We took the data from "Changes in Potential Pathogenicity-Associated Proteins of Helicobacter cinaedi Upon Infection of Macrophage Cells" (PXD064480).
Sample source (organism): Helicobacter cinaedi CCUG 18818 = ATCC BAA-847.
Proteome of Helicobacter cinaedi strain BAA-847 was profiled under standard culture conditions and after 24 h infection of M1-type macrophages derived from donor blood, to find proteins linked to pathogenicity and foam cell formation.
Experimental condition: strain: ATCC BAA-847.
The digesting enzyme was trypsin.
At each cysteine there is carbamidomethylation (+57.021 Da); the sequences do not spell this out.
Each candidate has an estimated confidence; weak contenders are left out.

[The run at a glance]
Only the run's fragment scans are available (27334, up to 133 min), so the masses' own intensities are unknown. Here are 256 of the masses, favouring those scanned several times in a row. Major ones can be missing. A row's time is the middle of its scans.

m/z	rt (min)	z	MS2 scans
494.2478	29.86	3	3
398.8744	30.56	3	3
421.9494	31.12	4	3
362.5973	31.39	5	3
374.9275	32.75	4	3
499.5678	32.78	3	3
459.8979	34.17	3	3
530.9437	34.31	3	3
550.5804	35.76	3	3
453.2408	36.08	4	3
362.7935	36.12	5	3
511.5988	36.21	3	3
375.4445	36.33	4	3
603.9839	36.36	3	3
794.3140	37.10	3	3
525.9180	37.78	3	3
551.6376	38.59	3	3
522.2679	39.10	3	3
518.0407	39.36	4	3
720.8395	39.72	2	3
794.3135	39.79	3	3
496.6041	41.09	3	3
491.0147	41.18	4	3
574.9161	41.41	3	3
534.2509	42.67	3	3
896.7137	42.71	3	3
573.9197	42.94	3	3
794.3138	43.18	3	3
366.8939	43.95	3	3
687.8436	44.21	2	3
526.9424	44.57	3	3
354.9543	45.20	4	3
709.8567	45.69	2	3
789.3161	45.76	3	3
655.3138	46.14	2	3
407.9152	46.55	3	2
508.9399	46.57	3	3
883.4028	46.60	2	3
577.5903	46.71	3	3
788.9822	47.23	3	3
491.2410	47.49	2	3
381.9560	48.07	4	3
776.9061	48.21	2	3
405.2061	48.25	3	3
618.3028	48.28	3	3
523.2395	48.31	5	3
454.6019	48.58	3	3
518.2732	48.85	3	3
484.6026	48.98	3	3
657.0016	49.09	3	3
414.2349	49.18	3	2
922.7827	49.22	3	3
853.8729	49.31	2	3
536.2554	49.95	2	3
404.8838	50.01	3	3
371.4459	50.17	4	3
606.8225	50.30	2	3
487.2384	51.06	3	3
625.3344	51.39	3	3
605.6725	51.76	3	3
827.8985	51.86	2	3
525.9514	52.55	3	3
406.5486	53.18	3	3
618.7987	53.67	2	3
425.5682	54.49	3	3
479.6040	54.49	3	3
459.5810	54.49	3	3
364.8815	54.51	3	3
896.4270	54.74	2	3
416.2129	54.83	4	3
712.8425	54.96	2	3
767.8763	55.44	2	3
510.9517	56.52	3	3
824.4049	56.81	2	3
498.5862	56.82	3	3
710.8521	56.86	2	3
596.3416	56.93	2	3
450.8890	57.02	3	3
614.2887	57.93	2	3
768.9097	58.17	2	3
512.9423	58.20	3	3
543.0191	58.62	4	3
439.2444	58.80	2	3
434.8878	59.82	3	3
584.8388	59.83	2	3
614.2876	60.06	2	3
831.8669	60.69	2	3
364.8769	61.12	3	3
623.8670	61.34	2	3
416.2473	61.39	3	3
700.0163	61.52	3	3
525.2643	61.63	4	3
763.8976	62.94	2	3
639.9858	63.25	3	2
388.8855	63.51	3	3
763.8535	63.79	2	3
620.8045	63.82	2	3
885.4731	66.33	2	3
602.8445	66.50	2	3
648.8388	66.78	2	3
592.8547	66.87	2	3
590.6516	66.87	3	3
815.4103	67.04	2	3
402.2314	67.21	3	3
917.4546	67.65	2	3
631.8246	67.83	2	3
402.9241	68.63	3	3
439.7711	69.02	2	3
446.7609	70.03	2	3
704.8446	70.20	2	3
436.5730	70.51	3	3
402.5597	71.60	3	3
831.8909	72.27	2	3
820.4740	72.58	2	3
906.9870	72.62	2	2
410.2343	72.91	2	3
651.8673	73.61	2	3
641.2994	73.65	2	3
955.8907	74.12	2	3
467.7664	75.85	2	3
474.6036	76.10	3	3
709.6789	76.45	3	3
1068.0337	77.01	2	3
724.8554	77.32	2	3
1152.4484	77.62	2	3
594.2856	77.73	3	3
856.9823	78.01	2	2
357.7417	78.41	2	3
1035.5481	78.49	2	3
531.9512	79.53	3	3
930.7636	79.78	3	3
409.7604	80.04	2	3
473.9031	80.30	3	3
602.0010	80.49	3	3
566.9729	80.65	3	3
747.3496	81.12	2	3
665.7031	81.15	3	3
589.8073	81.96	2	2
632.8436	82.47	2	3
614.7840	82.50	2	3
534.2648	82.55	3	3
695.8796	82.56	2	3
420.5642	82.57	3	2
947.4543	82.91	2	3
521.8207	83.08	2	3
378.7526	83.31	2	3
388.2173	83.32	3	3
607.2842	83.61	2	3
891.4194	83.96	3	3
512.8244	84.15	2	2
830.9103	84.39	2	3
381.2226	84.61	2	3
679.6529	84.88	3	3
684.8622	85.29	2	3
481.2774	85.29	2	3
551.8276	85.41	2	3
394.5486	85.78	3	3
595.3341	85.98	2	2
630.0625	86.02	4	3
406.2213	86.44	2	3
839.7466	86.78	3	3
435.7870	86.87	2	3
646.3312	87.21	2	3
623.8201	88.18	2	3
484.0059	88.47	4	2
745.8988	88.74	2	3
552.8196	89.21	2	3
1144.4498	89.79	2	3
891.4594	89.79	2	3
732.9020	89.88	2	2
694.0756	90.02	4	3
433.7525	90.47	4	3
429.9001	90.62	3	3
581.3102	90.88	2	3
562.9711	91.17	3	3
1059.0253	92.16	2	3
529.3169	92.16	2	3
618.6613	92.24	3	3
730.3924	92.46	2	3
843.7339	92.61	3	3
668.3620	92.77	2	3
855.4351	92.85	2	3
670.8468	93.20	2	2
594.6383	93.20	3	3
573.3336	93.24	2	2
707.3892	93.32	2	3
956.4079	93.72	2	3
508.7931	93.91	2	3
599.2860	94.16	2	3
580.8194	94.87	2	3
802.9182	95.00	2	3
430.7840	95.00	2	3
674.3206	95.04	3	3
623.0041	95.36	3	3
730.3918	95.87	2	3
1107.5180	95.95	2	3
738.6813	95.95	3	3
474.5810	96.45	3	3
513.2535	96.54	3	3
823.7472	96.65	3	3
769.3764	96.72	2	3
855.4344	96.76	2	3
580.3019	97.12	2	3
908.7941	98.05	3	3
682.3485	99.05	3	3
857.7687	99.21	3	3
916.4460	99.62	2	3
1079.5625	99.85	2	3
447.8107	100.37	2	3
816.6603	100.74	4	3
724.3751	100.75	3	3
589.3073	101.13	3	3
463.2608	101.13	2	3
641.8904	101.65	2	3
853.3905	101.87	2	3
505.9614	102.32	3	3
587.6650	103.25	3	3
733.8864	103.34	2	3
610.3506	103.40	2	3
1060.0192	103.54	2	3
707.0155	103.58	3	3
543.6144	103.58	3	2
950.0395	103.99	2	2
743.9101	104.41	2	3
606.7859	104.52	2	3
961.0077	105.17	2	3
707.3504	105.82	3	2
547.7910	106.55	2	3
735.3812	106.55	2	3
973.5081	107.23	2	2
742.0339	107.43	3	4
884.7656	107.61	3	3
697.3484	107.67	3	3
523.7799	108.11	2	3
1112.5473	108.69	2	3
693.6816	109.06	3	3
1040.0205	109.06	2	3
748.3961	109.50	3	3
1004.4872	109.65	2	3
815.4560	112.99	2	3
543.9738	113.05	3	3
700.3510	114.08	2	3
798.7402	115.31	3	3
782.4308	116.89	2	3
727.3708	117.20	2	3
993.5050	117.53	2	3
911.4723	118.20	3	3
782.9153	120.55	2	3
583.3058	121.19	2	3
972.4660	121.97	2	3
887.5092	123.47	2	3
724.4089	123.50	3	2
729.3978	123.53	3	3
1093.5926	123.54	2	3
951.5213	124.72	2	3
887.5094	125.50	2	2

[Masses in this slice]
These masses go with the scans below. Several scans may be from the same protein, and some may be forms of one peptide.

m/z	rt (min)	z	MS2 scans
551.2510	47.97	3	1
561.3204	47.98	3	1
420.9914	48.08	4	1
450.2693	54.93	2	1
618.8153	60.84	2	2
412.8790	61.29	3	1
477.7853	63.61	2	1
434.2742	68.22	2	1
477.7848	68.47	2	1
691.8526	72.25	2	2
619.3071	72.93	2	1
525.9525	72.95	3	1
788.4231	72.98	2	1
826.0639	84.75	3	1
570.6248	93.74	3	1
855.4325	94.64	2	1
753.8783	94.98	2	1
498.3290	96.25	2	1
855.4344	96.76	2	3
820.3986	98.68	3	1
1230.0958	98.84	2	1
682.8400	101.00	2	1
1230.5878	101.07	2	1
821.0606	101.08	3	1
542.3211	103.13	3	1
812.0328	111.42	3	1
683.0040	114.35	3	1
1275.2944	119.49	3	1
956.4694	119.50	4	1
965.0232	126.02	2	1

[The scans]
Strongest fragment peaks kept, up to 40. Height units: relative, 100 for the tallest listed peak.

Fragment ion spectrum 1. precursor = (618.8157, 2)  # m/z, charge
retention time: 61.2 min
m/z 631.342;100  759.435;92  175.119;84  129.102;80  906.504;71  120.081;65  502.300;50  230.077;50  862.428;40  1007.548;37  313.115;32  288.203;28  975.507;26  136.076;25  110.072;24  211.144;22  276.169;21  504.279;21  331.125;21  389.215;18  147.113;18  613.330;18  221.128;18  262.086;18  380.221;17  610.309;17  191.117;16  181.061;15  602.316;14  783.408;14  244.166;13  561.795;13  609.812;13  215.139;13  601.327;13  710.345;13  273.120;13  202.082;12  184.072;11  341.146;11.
ID: NDTFKELVDR (99%)
Interpreted peaks: y1 at 175.119, y3 at 389.215, y4 at 502.300, y5 at 631.342, y6 at 759.435, y6²⁺ at 380.221, y7 at 906.504, y8 at 1007.548, y8²⁺ at 504.279, y9²⁺ at 561.795, b2 at 230.077, b3 at 331.125, y2-NH3 at 273.120, y5-H2O at 613.330, b3-H2O at 313.115, a2 at 202.082, parent-H2O²⁺ at 609.812, internal-FK at 276.169, F immonium at 120.081, parent-H2O²⁺ iso1 at 610.309

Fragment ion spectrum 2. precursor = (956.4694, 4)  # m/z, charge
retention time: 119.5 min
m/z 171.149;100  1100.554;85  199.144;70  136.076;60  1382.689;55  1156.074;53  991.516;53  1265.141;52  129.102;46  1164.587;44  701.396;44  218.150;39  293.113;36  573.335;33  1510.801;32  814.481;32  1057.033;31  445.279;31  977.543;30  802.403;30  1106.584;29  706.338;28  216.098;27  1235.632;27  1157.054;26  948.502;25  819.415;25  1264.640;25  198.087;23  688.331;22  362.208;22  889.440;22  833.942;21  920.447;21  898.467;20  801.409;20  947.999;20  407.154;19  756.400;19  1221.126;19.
ID: VVYENTLSCTQSLQSMSVEGVKFEEYLQQNIAK (99%)
Interpreted peaks: y2 at 218.150, y4 at 445.279, y5 at 573.335, y6 at 701.396, y7 at 814.481, y8 at 977.543, y9 at 1106.584, y10 at 1235.632, y11 at 1382.689, y12 at 1510.801, y14²⁺ at 833.942, y15²⁺ at 898.467, y16²⁺ at 947.999, y17²⁺ at 991.516, y18²⁺ at 1057.033, y19²⁺ at 1100.554, y20²⁺ at 1164.587, y21²⁺ at 1221.126, y22²⁺ at 1264.640, b2 at 199.144, b3 at 362.208, b6 at 706.338, b7 at 819.415, y1-H2O at 129.102, y20-NH3²⁺ at 1156.074, b6-H2O at 688.331, b7-H2O at 801.409, b7-NH3 at 802.403, b8-NH3 at 889.440, a2 at 171.149, internal-NT-H2O at 198.087, internal-NT at 216.098, internal-YE at 293.113, internal-YEN at 407.154, Y immonium at 136.076, y16²⁺ iso1 at 948.502, y22²⁺ iso1 at 1265.141

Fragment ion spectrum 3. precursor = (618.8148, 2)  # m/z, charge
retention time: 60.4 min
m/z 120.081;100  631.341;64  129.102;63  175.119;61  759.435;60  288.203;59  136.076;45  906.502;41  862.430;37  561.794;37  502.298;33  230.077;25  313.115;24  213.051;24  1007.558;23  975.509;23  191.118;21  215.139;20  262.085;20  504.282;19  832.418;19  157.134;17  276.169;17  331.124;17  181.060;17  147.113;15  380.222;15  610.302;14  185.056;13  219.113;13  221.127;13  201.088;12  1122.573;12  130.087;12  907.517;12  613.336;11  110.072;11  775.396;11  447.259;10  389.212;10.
Same precursor as scan 1. Shared peaks include that scan's y4, y5, y6, y6²⁺, y7, y8, y8²⁺ and y9²⁺.
ID: NDTFKELVDR (99%)
Interpreted peaks: y1 at 175.119, y3 at 389.212, y4 at 502.298, y5 at 631.341, y6 at 759.435, y6²⁺ at 380.222, y7 at 906.502, y8 at 1007.558, y8²⁺ at 504.282, y9 at 1122.573, y9²⁺ at 561.794, b2 at 230.077, b3 at 331.124, y5-H2O at 613.336, b2-NH3 at 213.051, b3-H2O at 313.115, parent-NH3²⁺ at 610.302, internal-FK at 276.169, F immonium at 120.081

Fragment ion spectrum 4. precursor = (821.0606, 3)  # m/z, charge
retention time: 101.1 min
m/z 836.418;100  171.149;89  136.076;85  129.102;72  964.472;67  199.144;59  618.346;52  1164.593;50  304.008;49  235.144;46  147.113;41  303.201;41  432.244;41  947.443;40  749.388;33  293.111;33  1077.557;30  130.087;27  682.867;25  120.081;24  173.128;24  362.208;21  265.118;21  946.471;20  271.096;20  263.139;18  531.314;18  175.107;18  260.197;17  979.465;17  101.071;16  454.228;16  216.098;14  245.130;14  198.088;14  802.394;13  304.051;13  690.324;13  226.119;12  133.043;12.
ID: VVYEN(+0.98)TLSCTQSLQSMSVEGVK selected as M+1 (85%)
Interpreted peaks: y1 at 147.113, y3 at 303.201, y4 at 432.244, y5 at 531.314, y6 at 618.346, y7 at 749.388, y8 at 836.418, y9 at 964.472, y10 at 1077.557, y11 at 1164.593, b2 at 199.144, b3 at 362.208, y1-H2O at 129.102, y1-NH3 at 130.087, y9-H2O at 946.471, y9-NH3 at 947.443, b7-H2O at 802.394, a2 at 171.149, internal-QS-H2O at 198.088, internal-QS at 216.098, internal-VY-CO at 235.144, internal-VY at 263.139, internal-YE-CO at 265.118, internal-YE at 293.111, Q immonium at 101.071, C(cam) immonium at 133.043, Y immonium at 136.076

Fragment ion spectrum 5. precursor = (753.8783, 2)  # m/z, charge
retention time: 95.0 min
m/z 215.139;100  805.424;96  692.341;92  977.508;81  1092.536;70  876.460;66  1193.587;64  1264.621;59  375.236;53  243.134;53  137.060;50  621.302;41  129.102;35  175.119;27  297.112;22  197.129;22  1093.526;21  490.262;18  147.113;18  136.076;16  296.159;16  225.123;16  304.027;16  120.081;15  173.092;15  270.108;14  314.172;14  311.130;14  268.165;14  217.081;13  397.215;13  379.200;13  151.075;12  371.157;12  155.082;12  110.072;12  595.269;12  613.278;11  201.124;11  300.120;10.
ID: ELATDTALAMDSIR (99%)
Interpreted peaks: y1 at 175.119, y3 at 375.236, y4 at 490.262, y5 at 621.302, y6 at 692.341, y7 at 805.424, y8 at 876.460, y9 at 977.508, y10 at 1092.536, y11 at 1193.587, y12 at 1264.621, b2 at 243.134, b3 at 314.172, b2-H2O at 225.123, b3-H2O at 296.159, b6-H2O at 613.278, a2 at 215.139, internal-AT-H2O at 155.082, internal-AT at 173.092, internal-SI at 201.124, internal-TD at 217.081

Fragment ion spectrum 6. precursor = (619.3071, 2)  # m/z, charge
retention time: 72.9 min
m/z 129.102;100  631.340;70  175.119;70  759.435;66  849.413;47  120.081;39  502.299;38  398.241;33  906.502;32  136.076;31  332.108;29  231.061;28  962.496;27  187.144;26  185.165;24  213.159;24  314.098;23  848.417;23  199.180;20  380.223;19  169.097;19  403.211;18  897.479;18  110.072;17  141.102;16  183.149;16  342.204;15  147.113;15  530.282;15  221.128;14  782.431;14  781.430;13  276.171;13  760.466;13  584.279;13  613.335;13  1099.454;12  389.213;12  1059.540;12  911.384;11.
Compared with scan 1, this peptide measures about 0.98 Da heavier. Recurring here: that scan's y1, y3, y4, y5, y6, y6²⁺ and y7. Shifted by that mass: that scan's b2 to 231.061, b3 to 332.108.
ID: N(+0.98)DTFKELVDR (98%)
Interpreted peaks: y1 at 175.119, y3 at 389.213, y4 at 502.299, y5 at 631.340, y6 at 759.435, y6²⁺ at 380.223, y7 at 906.502, b2 at 231.061, b3 at 332.108, y5-H2O at 613.335, b3-H2O at 314.098, internal-LV-CO at 185.165, internal-LV at 213.159, internal-FK at 276.171, internal-ELV at 342.204, F immonium at 120.081

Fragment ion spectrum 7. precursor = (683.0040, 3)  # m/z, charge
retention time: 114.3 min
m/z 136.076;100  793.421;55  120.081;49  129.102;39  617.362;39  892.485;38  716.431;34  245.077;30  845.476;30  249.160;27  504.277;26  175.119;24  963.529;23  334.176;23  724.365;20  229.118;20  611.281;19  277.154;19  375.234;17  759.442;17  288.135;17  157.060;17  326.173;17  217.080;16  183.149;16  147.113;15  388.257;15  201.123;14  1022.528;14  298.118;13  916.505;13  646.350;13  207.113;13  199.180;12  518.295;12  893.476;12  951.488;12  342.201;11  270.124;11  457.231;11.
ID: AYQCDGILYGFSNAVLQK (60%)
Interpreted peaks: y1 at 147.113, y3 at 388.257, y7 at 759.442, y9 at 963.529, y1-H2O at 129.102, a2 at 207.113, internal-LYG at 334.176, F immonium at 120.081, Y immonium at 136.076

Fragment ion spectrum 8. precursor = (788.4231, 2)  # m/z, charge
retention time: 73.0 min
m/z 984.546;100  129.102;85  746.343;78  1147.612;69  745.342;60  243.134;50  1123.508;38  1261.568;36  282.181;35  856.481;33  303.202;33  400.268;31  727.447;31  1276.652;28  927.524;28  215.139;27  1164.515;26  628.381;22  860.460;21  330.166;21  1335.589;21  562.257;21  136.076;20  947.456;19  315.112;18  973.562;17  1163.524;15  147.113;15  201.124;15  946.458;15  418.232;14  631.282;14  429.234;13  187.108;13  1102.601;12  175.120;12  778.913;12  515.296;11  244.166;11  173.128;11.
ID: VSLEYGAEVIDRPK (99%)
Interpreted peaks: y1 at 147.113, y2 at 244.166, y3 at 400.268, y4 at 515.296, y5 at 628.381, y6 at 727.447, y7 at 856.481, y8 at 927.524, y9 at 984.546, y10 at 1147.612, y11 at 1276.652, b2 at 187.108, b4 at 429.234, y1-H2O at 129.102, b3-H2O at 282.181, internal-SL-CO at 173.128, internal-SL at 201.124, internal-LE-CO at 215.139, internal-LE at 243.134, internal-SLE at 330.166, Y immonium at 136.076

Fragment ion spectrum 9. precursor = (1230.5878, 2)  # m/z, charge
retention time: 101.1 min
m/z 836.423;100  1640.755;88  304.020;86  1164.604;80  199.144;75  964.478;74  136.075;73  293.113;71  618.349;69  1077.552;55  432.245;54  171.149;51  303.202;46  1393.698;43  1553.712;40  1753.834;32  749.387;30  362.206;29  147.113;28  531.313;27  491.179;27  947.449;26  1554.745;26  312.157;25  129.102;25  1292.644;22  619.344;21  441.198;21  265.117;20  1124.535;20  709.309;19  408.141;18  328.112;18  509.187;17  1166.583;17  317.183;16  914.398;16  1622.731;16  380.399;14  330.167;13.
ID: VVYEN(+0.98)TLSCTQSLQSMSVEGVK (85%)
Interpreted peaks: y1 at 147.113, y3 at 303.202, y4 at 432.245, y5 at 531.313, y6 at 618.349, y7 at 749.387, y8 at 836.423, y9 at 964.478, y10 at 1077.552, y11 at 1164.604, y12 at 1292.644, y13 at 1393.698, y14 at 1553.712, y15 at 1640.755, y16 at 1753.834, b2 at 199.144, b3 at 362.206, y1-H2O at 129.102, y9-NH3 at 947.449, y15-H2O at 1622.731, a2 at 171.149, internal-YE-CO at 265.117, internal-YE at 293.113, internal-N(+0.98)TL-H2O at 312.157, internal-N(+0.98)TL at 330.167, internal-YEN(+0.98) at 408.141, internal-YEN(+0.98)T at 509.187, Y immonium at 136.075

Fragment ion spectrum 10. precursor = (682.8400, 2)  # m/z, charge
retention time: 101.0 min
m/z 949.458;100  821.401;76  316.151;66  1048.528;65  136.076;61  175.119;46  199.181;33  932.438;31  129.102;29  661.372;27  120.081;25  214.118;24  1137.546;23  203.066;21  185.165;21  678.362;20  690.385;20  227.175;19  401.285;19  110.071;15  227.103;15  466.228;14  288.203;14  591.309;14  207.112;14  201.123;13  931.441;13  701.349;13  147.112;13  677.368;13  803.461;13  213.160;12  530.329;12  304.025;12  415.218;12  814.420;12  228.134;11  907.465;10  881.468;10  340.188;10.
ID: SDIVQCMEILR selected as M+1 (99%)
Interpreted peaks: y1 at 175.119, y2 at 288.203, y3 at 401.285, y4 at 530.329, y5 at 661.372, y6 at 821.401, y7 at 949.458, y8 at 1048.528, b2 at 203.066, b3 at 316.151, b4 at 415.218, y7-H2O at 931.441, y7-NH3 at 932.438, y7-H2O²⁺ at 466.228, internal-IV-CO at 185.165, internal-IL-CO at 199.181, internal-IV at 213.160, internal-IL at 227.175, internal-VQ at 228.134

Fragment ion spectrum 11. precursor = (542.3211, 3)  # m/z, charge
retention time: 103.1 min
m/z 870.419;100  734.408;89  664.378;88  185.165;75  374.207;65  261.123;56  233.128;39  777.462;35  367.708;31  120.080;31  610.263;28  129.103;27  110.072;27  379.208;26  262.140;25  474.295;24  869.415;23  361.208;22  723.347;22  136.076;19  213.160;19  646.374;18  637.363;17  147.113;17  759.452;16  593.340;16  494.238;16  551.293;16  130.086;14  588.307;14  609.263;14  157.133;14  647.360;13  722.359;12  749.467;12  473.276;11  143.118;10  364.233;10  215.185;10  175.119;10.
ID: LLHTQALLPYLVDK selected as M+1 (99%)
Interpreted peaks: y1 at 147.113, y2 at 262.140, y3 at 361.208, y4 at 474.295, y6 at 734.408, y6²⁺ at 367.708, b3 at 364.233, b5 at 593.340, b6 at 664.378, b7 at 777.462, y1-H2O at 129.103, y1-NH3 at 130.086, b7-H2O at 759.452, a7 at 749.467, internal-LV-CO at 185.165, internal-LV at 213.160, internal-PY-CO at 233.128, internal-PY at 261.123, internal-LPY at 374.207, internal-PYLV at 473.276, internal-PYLVD at 588.307, H immonium at 110.072, Y immonium at 136.076

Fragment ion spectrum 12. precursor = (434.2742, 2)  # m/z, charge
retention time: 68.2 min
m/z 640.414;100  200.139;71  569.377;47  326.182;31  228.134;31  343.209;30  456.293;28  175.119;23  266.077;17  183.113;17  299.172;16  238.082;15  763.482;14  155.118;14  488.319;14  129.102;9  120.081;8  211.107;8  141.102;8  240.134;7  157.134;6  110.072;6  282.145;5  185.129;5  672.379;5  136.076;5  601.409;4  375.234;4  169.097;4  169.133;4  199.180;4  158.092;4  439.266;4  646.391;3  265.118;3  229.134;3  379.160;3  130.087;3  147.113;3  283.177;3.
ID: NLAIIPAR (99%)
Interpreted peaks: y1 at 175.119, y3 at 343.209, y4 at 456.293, y5 at 569.377, y6 at 640.414, b2 at 228.134, b3 at 299.172, y1-NH3 at 158.092, y3-NH3 at 326.182, y4-NH3 at 439.266, b2-NH3 at 211.107, b3-NH3 at 282.145, a2 at 200.139, internal-PA-CO at 141.102, internal-LA-CO at 157.134, internal-PA at 169.097, internal-LA at 185.129

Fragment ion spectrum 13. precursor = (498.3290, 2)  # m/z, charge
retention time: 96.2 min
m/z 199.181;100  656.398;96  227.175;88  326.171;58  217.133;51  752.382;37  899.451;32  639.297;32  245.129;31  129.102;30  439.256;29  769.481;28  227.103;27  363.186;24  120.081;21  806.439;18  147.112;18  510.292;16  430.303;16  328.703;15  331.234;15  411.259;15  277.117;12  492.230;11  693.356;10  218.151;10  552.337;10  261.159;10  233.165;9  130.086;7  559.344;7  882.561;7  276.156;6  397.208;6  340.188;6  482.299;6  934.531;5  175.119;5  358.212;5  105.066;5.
ID: ILIPEVIAK (99%)
Interpreted peaks: y1 at 147.112, y2 at 218.151, y3 at 331.234, y4 at 430.303, y5 at 559.344, y6 at 656.398, y6²⁺ at 328.703, y7 at 769.481, y8 at 882.561, b2 at 227.175, y1-H2O at 129.102, y1-NH3 at 130.086, a2 at 199.181, internal-PE at 227.103, internal-PEV at 326.171, internal-IPE at 340.188, internal-IPEV at 439.256, internal-PEVIA at 510.292

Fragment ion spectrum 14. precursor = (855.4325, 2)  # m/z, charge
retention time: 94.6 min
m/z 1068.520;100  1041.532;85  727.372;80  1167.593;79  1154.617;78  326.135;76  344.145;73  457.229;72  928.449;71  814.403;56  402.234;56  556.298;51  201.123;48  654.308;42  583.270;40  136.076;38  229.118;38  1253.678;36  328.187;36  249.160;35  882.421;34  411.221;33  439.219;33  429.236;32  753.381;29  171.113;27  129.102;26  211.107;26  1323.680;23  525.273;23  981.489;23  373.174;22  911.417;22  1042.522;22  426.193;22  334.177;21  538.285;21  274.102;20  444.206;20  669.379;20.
ID: VASEGVVSVEVASDFSK (99%)
Interpreted peaks: y5 at 583.270, y6 at 654.308, y7 at 753.381, y8 at 882.421, y9 at 981.489, y10 at 1068.520, y11 at 1167.593, y13 at 1323.680, b2 at 171.113, b5 at 444.206, y1-H2O at 129.102, b5-H2O at 426.193, internal-SEG at 274.102, internal-VEV at 328.187, internal-SEGV at 373.174
Likely also present: EVDIVILNSPNNPTGK (2+, m/z 855.46): b2 at 229.118, b3 at 344.145, y4 at 402.234, b4 at 457.229, b5 at 556.298, b6 at 669.379, y7 at 727.372, y8 at 814.403, y9 at 928.449, y10 at 1041.532, y11 at 1154.617, y12 at 1253.678

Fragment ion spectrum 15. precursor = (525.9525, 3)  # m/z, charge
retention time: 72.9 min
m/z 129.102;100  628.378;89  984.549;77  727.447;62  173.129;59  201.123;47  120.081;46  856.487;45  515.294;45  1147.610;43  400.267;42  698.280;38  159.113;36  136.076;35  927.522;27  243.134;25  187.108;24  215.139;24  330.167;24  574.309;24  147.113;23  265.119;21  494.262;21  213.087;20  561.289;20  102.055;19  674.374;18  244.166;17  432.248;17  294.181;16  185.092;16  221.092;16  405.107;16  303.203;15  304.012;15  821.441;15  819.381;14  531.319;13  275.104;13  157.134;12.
Same neutral mass as scan 8, in a different charge state and at about the same time. Recurring here: scan 8's y3, y4, y5, y6, y7, y8, y9 and y10.
ID: VSLEYGAEVIDRPK (99%)
Interpreted peaks: y1 at 147.113, y2 at 244.166, y3 at 400.267, y4 at 515.294, y5 at 628.378, y6 at 727.447, y7 at 856.487, y8 at 927.522, y9 at 984.549, y10 at 1147.610, y10²⁺ at 574.309, b2 at 187.108, y1-H2O at 129.102, a2 at 159.113, internal-SL-CO at 173.129, internal-SL at 201.123, internal-LE-CO at 215.139, internal-YG at 221.092, internal-LE at 243.134, internal-SLE at 330.167, E immonium at 102.055, Y immonium at 136.076

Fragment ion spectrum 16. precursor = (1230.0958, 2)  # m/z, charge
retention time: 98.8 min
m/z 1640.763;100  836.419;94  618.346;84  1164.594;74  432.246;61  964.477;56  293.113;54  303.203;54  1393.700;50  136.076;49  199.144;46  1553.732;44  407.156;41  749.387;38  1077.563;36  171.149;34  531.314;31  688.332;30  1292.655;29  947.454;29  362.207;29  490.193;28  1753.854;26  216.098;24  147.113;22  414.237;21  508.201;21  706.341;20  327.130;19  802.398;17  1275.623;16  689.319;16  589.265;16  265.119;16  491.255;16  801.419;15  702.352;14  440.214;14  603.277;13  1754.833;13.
Relative to scan 9, the neutral mass is about 0.98 Da lighter. The peaks in common include scan 9's y9, y10, y11, y12, y13, y14, y15 and y16.
ID: VVYENTLSCTQSLQSMSVEGVK (99%)
Interpreted peaks: y1 at 147.113, y3 at 303.203, y4 at 432.246, y5 at 531.314, y6 at 618.346, y7 at 749.387, y8 at 836.419, y9 at 964.477, y10 at 1077.563, y11 at 1164.594, y12 at 1292.655, y13 at 1393.700, y14 at 1553.732, y15 at 1640.763, y16 at 1753.854, b2 at 199.144, b3 at 362.207, b4 at 491.255, b6 at 706.341, y4-H2O at 414.237, y9-NH3 at 947.454, y12-NH3 at 1275.623, b6-H2O at 688.332, b6-NH3 at 689.319, b7-H2O at 801.419, b7-NH3 at 802.398, a2 at 171.149, internal-NT at 216.098, internal-YE-CO at 265.119, internal-YE at 293.113, internal-YEN at 407.156, internal-YENT at 508.201, Y immonium at 136.076

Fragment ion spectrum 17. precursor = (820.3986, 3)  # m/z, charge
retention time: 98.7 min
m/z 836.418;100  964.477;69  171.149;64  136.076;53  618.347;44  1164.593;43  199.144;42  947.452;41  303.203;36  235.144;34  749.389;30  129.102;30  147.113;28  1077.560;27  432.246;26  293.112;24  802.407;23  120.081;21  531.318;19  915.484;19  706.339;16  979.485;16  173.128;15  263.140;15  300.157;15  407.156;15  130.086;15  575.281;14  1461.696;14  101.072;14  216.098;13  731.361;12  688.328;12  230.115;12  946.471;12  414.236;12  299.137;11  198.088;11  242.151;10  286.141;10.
Same neutral mass as scan 16, at another charge and at about the same time. Shared peaks include scan 16's y4, y5, y6, y7, y8, y9, y10 and y11.
ID: VVYENTLSCTQSLQSMSVEGVK (99%)
Interpreted peaks: y1 at 147.113, y3 at 303.203, y4 at 432.246, y5 at 531.318, y6 at 618.347, y7 at 749.389, y8 at 836.418, y9 at 964.477, y10 at 1077.560, y11 at 1164.593, b2 at 199.144, b6 at 706.339, y1-H2O at 129.102, y1-NH3 at 130.086, y4-H2O at 414.236, y9-H2O at 946.471, y9-NH3 at 947.452, b6-H2O at 688.328, a2 at 171.149, internal-NT-H2O at 198.088, internal-NT at 216.098, internal-TQ at 230.115, internal-VY-CO at 235.144, internal-LQ at 242.151, internal-VY at 263.140, internal-VEG at 286.141, internal-YE at 293.112, internal-YEN at 407.156, Q immonium at 101.072, Y immonium at 136.076

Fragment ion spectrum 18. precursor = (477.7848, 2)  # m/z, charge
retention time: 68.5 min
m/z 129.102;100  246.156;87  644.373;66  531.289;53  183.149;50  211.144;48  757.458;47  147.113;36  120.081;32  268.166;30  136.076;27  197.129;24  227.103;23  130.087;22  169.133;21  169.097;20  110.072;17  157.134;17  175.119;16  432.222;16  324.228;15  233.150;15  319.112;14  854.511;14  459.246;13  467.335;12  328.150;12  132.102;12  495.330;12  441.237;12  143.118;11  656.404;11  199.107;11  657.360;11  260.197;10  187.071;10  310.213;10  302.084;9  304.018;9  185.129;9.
ID: ADIPAQLVK (90%)
Interpreted peaks: y1 at 147.113, b2 at 187.071, y1-H2O at 129.102, y1-NH3 at 130.087

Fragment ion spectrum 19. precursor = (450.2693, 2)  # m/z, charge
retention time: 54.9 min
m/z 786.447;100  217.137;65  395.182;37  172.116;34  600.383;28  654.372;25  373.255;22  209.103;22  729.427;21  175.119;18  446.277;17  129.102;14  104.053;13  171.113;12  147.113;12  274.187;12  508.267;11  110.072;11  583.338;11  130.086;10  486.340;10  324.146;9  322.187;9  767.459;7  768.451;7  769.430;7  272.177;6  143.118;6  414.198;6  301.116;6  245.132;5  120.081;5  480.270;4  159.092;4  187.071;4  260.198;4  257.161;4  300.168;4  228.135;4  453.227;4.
ID: IGENIVVR (99%)
Interpreted peaks: y1 at 175.119, y2 at 274.187, y3 at 373.255, y4 at 486.340, y5 at 600.383, y6 at 729.427, y7 at 786.447, b2 at 171.113, b4 at 414.198, y2-NH3 at 257.161, a2 at 143.118, internal-GE at 187.071, internal-NI at 228.135, internal-GEN at 301.116
Likely also present: MIAHWLK (2+, m/z 449.75): y1 at 147.113, b2 at 245.132, y2 at 260.198, y3 at 446.277, b4 at 453.227, y4 at 583.338, y5 at 654.372, y6 at 767.459

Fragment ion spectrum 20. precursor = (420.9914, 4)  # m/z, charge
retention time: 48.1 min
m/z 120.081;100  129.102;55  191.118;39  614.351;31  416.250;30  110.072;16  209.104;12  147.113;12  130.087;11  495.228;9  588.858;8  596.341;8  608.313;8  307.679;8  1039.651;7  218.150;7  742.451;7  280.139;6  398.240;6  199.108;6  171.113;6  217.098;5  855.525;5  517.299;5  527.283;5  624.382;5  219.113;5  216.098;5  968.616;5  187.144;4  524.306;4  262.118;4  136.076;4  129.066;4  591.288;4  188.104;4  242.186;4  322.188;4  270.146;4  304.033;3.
ID: AFNTAHAILKPTPTAK (99%)
Interpreted peaks: y1 at 147.113, y2 at 218.150, y4 at 416.250, y5 at 517.299, y6 at 614.351, y6²⁺ at 307.679, y7 at 742.451, y8 at 855.525, y9 at 968.616, y10 at 1039.651, y11²⁺ at 588.858, y12²⁺ at 624.382, b2 at 219.113, y1-H2O at 129.102, y1-NH3 at 130.087, y4-H2O at 398.240, y6-H2O at 596.341, a2 at 191.118, internal-PT-CO at 171.113, internal-NT-CO at 188.104, internal-PT at 199.108, internal-AH at 209.104, internal-NT at 216.098, internal-LK at 242.186, internal-FN at 262.118, internal-PTA at 270.146, internal-AHA at 280.139, internal-HAI at 322.188, H immonium at 110.072, F immonium at 120.081

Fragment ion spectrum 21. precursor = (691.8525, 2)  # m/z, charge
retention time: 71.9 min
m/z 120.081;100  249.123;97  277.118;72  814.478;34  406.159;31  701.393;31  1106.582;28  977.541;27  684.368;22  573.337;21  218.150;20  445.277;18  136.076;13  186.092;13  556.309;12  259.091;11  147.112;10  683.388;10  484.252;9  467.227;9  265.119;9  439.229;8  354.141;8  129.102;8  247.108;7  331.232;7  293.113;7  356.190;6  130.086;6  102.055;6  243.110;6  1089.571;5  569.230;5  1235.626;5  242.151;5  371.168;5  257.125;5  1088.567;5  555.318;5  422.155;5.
Relative to scan 2, this peptide measures about 2440.16 Da lighter. Recurring here: scan 2's y2, y4, y5, y6, y7, y8, y9 and y10.
ID: FEEYLQQNIAK (99%)
Interpreted peaks: y1 at 147.112, y2 at 218.150, y3 at 331.232, y4 at 445.277, y5 at 573.337, y6 at 701.393, y7 at 814.478, y8 at 977.541, y9 at 1106.582, y10 at 1235.626, b2 at 277.118, b3 at 406.159, b4 at 569.230, y1-H2O at 129.102, y1-NH3 at 130.086, y5-NH3 at 556.309, y6-NH3 at 684.368, y9-H2O at 1088.567, a2 at 249.123, internal-LQ at 242.151, internal-QN at 243.110, internal-QQ at 257.125, internal-EE at 259.091, internal-EY-CO at 265.119, internal-EY at 293.113, internal-QNI at 356.190, internal-QQN at 371.168, internal-EEY at 422.155, internal-LQQN at 484.252, E immonium at 102.055, F immonium at 120.081, Y immonium at 136.076, y9-H2O iso1 at 1089.571

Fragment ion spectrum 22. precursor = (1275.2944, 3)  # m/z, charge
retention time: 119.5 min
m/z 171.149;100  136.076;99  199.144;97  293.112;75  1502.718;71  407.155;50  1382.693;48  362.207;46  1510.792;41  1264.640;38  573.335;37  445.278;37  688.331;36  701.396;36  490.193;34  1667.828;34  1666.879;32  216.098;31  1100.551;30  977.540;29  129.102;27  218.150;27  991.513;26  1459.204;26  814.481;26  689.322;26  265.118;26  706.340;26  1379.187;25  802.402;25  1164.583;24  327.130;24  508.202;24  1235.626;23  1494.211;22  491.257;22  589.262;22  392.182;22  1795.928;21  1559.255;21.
ID: VVYENTLSCTQSLQSMSVEGVKFEEYLQQNIAK selected as M+1 (99%)
Interpreted peaks: y2 at 218.150, y4 at 445.278, y5 at 573.335, y6 at 701.396, y7 at 814.481, y8 at 977.540, y10 at 1235.626, y11 at 1382.693, y12 at 1510.792, y14 at 1666.879, y15 at 1795.928, y17²⁺ at 991.513, y19²⁺ at 1100.551, y20²⁺ at 1164.583, y22²⁺ at 1264.640, y24²⁺ at 1379.187, y25²⁺ at 1459.204, y26²⁺ at 1502.718, y27²⁺ at 1559.255, b2 at 199.144, b3 at 362.207, b6 at 706.340, y1-H2O at 129.102, y26-NH3²⁺ at 1494.211, b6-H2O at 688.331, b7-NH3 at 802.402, a2 at 171.149, internal-NT at 216.098, internal-YE-CO at 265.118, internal-YE at 293.112, internal-VYE at 392.182, internal-YEN at 407.155, internal-YENT at 508.202, Y immonium at 136.076

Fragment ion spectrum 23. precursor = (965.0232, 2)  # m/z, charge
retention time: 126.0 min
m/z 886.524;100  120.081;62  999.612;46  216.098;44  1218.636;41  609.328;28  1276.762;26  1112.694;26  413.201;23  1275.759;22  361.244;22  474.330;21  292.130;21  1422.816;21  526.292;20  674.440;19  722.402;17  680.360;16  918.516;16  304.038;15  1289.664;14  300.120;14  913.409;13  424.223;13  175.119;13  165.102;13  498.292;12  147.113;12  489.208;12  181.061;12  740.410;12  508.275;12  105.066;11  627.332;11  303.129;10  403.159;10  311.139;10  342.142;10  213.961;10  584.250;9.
ID: SQSGFFYLLPDSILTLK (99%)
Interpreted peaks: y1 at 147.113, y3 at 361.244, y4 at 474.330, y6 at 674.440, y8 at 886.524, y9 at 999.612, y10 at 1112.694, y11 at 1275.759, y12 at 1422.816, b2 at 216.098, b3 at 303.129, b4-H2O at 342.142, b5-H2O at 489.208, b8-NH3 at 913.409, internal-SGF at 292.130, internal-PDS at 300.120, internal-FY at 311.139, internal-LPDS at 413.201, internal-FYL at 424.223, internal-PDSILT at 627.332, F immonium at 120.081, y11 iso1 at 1276.762

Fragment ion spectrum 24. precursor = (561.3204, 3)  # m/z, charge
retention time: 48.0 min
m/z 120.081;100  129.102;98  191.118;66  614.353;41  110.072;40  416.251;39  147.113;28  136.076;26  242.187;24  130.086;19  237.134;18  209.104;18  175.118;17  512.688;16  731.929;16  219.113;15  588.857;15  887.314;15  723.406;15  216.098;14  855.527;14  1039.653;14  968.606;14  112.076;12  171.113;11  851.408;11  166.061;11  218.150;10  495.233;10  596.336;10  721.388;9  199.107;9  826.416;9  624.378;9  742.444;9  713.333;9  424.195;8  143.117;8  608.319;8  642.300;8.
ID: AFNTAHAILKPTPTAK selected as M+1 (99%)
Interpreted peaks: y1 at 147.113, y2 at 218.150, y4 at 416.251, y6 at 614.353, y7 at 742.444, y8 at 855.527, y9 at 968.606, y10 at 1039.653, y11²⁺ at 588.857, y12²⁺ at 624.378, y14²⁺ at 731.929, b2 at 219.113, b6 at 642.300, b7 at 713.333, b8 at 826.416, y1-H2O at 129.102, y1-NH3 at 130.086, y6-H2O at 596.336, b14-H2O²⁺ at 723.406, a2 at 191.118, internal-PT-CO at 171.113, internal-PT at 199.107, internal-AH at 209.104, internal-NT at 216.098, internal-LK at 242.187, internal-NTAH at 424.195, H immonium at 110.072, F immonium at 120.081

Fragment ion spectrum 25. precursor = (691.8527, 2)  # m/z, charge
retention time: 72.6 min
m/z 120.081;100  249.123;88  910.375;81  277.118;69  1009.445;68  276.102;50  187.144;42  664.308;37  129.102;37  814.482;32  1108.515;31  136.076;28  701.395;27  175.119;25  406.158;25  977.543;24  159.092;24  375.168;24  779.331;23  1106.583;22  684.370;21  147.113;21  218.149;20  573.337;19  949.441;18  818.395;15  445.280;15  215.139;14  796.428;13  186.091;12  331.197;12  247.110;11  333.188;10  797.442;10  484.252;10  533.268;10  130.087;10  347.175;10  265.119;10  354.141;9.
The same precursor as scan 21. Shared peaks include scan 21's y1, y2, y4, y5, y6, y7, y8 and y9.
ID: FEEYLQQNIAK (99%)
Interpreted peaks: y1 at 147.113, y2 at 218.149, y4 at 445.280, y5 at 573.337, y6 at 701.395, y7 at 814.482, y8 at 977.543, y9 at 1106.583, b2 at 277.118, b3 at 406.158, y1-H2O at 129.102, y1-NH3 at 130.087, y6-NH3 at 684.370, a2 at 249.123, internal-LQQN at 484.252, F immonium at 120.081, Y immonium at 136.076
Likely also present: GAM(+15.99)VVMDMAESAR (2+, m/z 692.31): y1 at 175.119, b3 at 276.102, y3 at 333.188, b4 at 375.168, y5 at 533.268, y6 at 664.308, y7 at 779.331, y8 at 910.375, y9 at 1009.445, y10 at 1108.515

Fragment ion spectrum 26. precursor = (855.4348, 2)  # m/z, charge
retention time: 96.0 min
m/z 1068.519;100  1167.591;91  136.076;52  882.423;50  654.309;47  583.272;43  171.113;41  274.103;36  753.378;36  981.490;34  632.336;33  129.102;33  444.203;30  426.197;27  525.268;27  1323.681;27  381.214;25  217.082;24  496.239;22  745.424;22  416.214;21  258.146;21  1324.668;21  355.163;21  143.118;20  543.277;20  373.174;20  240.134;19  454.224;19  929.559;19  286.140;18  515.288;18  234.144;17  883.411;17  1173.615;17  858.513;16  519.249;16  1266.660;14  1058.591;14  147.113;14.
The same precursor as scan 14. The peaks in common include scan 14's y5, y6, y7, y8, y9, y10, y11 and y13.
ID: VASEGVVSVEVASDFSK (99%)
Interpreted peaks: y1 at 147.113, y2 at 234.144, y3 at 381.214, y4 at 496.239, y5 at 583.272, y6 at 654.309, y7 at 753.378, y8 at 882.423, y9 at 981.490, y10 at 1068.519, y11 at 1167.591, y12 at 1266.660, y13 at 1323.681, b2 at 171.113, b3 at 258.146, b6 at 543.277, y1-H2O at 129.102, b3-H2O at 240.134, b5-H2O at 426.197, b6-H2O at 525.268, a2 at 143.118, internal-SE at 217.082, internal-SEG at 274.103, internal-EGV at 286.140, internal-SEGV at 373.174
Likely also present: EGYSTDEALILAGESR (2+, m/z 855.91): y5 at 519.249, y6 at 632.336, y7 at 745.424, y10 at 1058.591, y11 at 1173.615

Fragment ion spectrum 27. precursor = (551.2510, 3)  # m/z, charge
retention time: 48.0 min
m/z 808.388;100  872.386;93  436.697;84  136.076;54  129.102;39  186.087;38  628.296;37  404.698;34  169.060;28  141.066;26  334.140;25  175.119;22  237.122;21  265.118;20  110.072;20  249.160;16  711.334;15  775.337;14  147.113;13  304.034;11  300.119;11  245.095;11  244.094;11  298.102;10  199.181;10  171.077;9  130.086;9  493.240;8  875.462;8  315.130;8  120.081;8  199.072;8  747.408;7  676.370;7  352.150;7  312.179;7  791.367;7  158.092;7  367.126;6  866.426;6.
ID: no reliable match

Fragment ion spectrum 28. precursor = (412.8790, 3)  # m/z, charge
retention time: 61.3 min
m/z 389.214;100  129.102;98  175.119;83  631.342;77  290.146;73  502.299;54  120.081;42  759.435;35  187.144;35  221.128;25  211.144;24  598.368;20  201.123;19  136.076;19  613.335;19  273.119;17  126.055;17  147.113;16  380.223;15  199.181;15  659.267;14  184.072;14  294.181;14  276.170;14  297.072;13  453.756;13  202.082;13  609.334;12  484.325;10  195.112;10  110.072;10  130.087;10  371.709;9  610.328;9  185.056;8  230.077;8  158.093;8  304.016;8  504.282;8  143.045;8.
The same neutral mass as scan 3, in a different charge state. Recurring here: that scan's b2, y1, y3, y4, y5, y6, y6²⁺ and y8²⁺.
ID: NDTFKELVDR (99%)
Interpreted peaks: y1 at 175.119, y2 at 290.146, y3 at 389.214, y3²⁺ at 195.112, y4 at 502.299, y5 at 631.342, y6 at 759.435, y6²⁺ at 380.223, y7²⁺ at 453.756, y8²⁺ at 504.282, b2 at 230.077, y1-NH3 at 158.093, y2-NH3 at 273.119, y5-H2O at 613.335, y6-NH3²⁺ at 371.709, a2 at 202.082, internal-FK at 276.170, F immonium at 120.081

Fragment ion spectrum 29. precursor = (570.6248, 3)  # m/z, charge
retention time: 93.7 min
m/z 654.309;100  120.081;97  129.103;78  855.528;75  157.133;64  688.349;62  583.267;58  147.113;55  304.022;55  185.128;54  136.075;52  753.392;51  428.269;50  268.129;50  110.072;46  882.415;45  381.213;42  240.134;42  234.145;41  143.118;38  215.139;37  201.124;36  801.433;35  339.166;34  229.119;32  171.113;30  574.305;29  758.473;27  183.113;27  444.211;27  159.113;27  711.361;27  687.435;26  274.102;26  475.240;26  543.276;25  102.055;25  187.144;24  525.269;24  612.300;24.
Same neutral mass as scan 14, at another charge. The peaks in common include that scan's b2, b5, y5, y6 and y8.
ID: VASEGVVSVEVASDFSK (99%)
Interpreted peaks: y1 at 147.113, y2 at 234.145, y3 at 381.213, y5 at 583.267, y6 at 654.309, y8 at 882.415, b2 at 171.113, b5 at 444.211, b6 at 543.276, y1-H2O at 129.103, b3-H2O at 240.134, b6-H2O at 525.269, b8-H2O at 711.361, a2 at 143.118, internal-VE-CO at 201.124, internal-VE at 229.119, internal-SEG at 274.102, E immonium at 102.055, F immonium at 120.081

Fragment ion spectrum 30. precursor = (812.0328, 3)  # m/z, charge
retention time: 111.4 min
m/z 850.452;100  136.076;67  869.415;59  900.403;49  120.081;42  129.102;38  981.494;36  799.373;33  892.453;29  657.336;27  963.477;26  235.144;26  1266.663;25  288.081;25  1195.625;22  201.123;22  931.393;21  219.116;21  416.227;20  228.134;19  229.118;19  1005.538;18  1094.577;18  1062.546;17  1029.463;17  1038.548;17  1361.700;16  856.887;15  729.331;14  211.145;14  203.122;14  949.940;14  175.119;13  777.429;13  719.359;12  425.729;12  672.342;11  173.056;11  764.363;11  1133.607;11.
ID: N(+0.98)GDESGEYDSIATLMPSHISPGR (85%)
Interpreted peaks: y1 at 175.119, y4 at 416.227, y8 at 850.452, y8²⁺ at 425.729, y9 at 981.494, y10 at 1094.577, y11 at 1195.625, y12 at 1266.663, b2 at 173.056, b3 at 288.081, y9-H2O at 963.477, Y immonium at 136.076

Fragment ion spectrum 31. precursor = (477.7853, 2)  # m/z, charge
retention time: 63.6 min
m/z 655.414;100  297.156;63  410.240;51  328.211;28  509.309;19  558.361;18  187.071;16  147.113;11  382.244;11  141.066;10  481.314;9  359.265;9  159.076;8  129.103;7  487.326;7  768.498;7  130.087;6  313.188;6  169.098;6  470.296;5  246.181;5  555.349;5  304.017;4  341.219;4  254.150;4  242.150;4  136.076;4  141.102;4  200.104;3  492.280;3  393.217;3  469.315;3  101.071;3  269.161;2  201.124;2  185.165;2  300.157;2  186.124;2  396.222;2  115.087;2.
ID: ADIPAQLVK (99%)
Interpreted peaks: y1 at 147.113, y2 at 246.181, y3 at 359.265, y4 at 487.326, y5 at 558.361, y6 at 655.414, y6²⁺ at 328.211, y7 at 768.498, b2 at 187.071, b3 at 300.157, y1-H2O at 129.103, y1-NH3 at 130.087, y4-H2O at 469.315, y4-NH3 at 470.296, a2 at 159.076, internal-PA-CO at 141.102, internal-PA at 169.098, internal-AQ at 200.104, internal-QL at 242.150, internal-PAQ at 297.156, internal-AQL at 313.188, internal-QLV at 341.219, internal-IPAQ at 410.240, internal-PAQLV at 509.309, Q immonium at 101.071

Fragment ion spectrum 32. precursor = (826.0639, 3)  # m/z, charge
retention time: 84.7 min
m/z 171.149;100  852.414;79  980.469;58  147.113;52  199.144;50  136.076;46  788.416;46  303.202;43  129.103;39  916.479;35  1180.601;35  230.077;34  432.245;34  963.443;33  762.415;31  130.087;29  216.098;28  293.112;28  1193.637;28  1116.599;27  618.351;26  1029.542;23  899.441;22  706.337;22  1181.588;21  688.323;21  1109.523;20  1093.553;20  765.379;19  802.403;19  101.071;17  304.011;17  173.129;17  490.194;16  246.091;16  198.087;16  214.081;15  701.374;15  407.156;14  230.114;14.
ID: VVYENTLSCTQSLQSM(+15.99)SVEGVK selected as M+1 (99%)
Interpreted peaks: y1 at 147.113, y3 at 303.202, y4 at 432.245, y6 at 618.351, y7 at 765.379, y8 at 852.414, y9 at 980.469, y10 at 1093.553, b2 at 199.144, b6 at 706.337, y1-H2O at 129.103, y1-NH3 at 130.087, y8-CH4SO at 788.416, y9-CH4SO at 916.479, y9-NH3 at 963.443, b6-H2O at 688.323, b7-NH3 at 802.403, a2 at 171.149, internal-NT-H2O at 198.087, internal-NT at 216.098, internal-TQ at 230.114, internal-YE at 293.112, internal-YEN at 407.156, Q immonium at 101.071, Y immonium at 136.076

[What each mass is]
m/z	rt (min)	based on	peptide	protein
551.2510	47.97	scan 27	unknown	-
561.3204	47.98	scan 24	AFNTAHAILKPTPTAK selected as M+1	mutS2
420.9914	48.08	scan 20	AFNTAHAILKPTPTAK	mutS2
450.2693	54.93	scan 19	IGENIVVR	tsf
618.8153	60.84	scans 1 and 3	NDTFKELVDR	tsf
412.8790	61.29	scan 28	NDTFKELVDR	tsf
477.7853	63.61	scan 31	ADIPAQLVK	tsf
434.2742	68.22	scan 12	NLAIIPAR	Cytidylyltransferase (A0AAI8QGQ2)
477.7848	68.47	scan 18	ADIPAQLVK	tsf
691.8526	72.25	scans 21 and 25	FEEYLQQNIAK	tsf
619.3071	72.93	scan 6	N(+0.98)DTFKELVDR	tsf
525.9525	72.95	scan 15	VSLEYGAEVIDRPK	Cytidylyltransferase (A0AAI8QGQ2)
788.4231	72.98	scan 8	VSLEYGAEVIDRPK	Cytidylyltransferase (A0AAI8QGQ2)
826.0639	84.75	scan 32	VVYENTLSCTQSLQSM(+15.99)SVEGVK selected as M+1	tsf
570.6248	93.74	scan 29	VASEGVVSVEVASDFSK	tsf
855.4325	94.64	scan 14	VASEGVVSVEVASDFSK	tsf
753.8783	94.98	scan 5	ELATDTALAMDSIR	Cytidylyltransferase (A0AAI8QGQ2)
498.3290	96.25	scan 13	ILIPEVIAK	mutS2
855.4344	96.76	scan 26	VASEGVVSVEVASDFSK	tsf
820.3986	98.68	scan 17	VVYENTLSCTQSLQSMSVEGVK	tsf
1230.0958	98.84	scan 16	VVYENTLSCTQSLQSMSVEGVK	tsf
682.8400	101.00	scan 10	SDIVQCMEILR selected as M+1	Cytidylyltransferase (A0AAI8QGQ2)
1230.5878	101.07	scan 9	VVYEN(+0.98)TLSCTQSLQSMSVEGVK	tsf
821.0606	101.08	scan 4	VVYEN(+0.98)TLSCTQSLQSMSVEGVK selected as M+1	tsf
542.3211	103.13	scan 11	LLHTQALLPYLVDK selected as M+1	mutS2
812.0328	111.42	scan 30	N(+0.98)GDESGEYDSIATLMPSHISPGR	Cytidylyltransferase (A0AAI8QGQ2)
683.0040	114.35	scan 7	AYQCDGILYGFSNAVLQK (uncertain)	Cytidylyltransferase (A0AAI8QGQ2), if the peptide is right
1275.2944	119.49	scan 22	VVYENTLSCTQSLQSMSVEGVKFEEYLQQNIAK selected as M+1	tsf
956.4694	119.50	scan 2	VVYENTLSCTQSLQSMSVEGVKFEEYLQQNIAK	tsf
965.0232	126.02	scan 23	SQSGFFYLLPDSILTLK	mutS2

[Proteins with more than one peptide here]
- Scans 1, 2, 3, 4, 6, 9, 14, 16, 17, 18, 19, 21, 22, 25, 26, 28, 29, 31 and 32: 7 peptides of Elongation factor Ts (tsf, A0AAI8QG51). These scans cover residues 2-10, 56-72, 88-97 and 101-141 of its 355 residues.
- Scans 5, 8, 10, 12, 15 and 30: 5 peptides of Cytidylyltransferase (HCBAA847_0757, A0AAI8QGQ2). These scans cover residues 4-11, 59-86 and 115-148 of its 240 residues. Scan 7 may belong here too.
- Scans 11, 13, 20, 23 and 24: 4 peptides of Endonuclease MutS2 (mutS2, A0AAI8MNX1). These scans cover residues 125-133, 173-186, 215-231 and 591-606 of its 758 residues.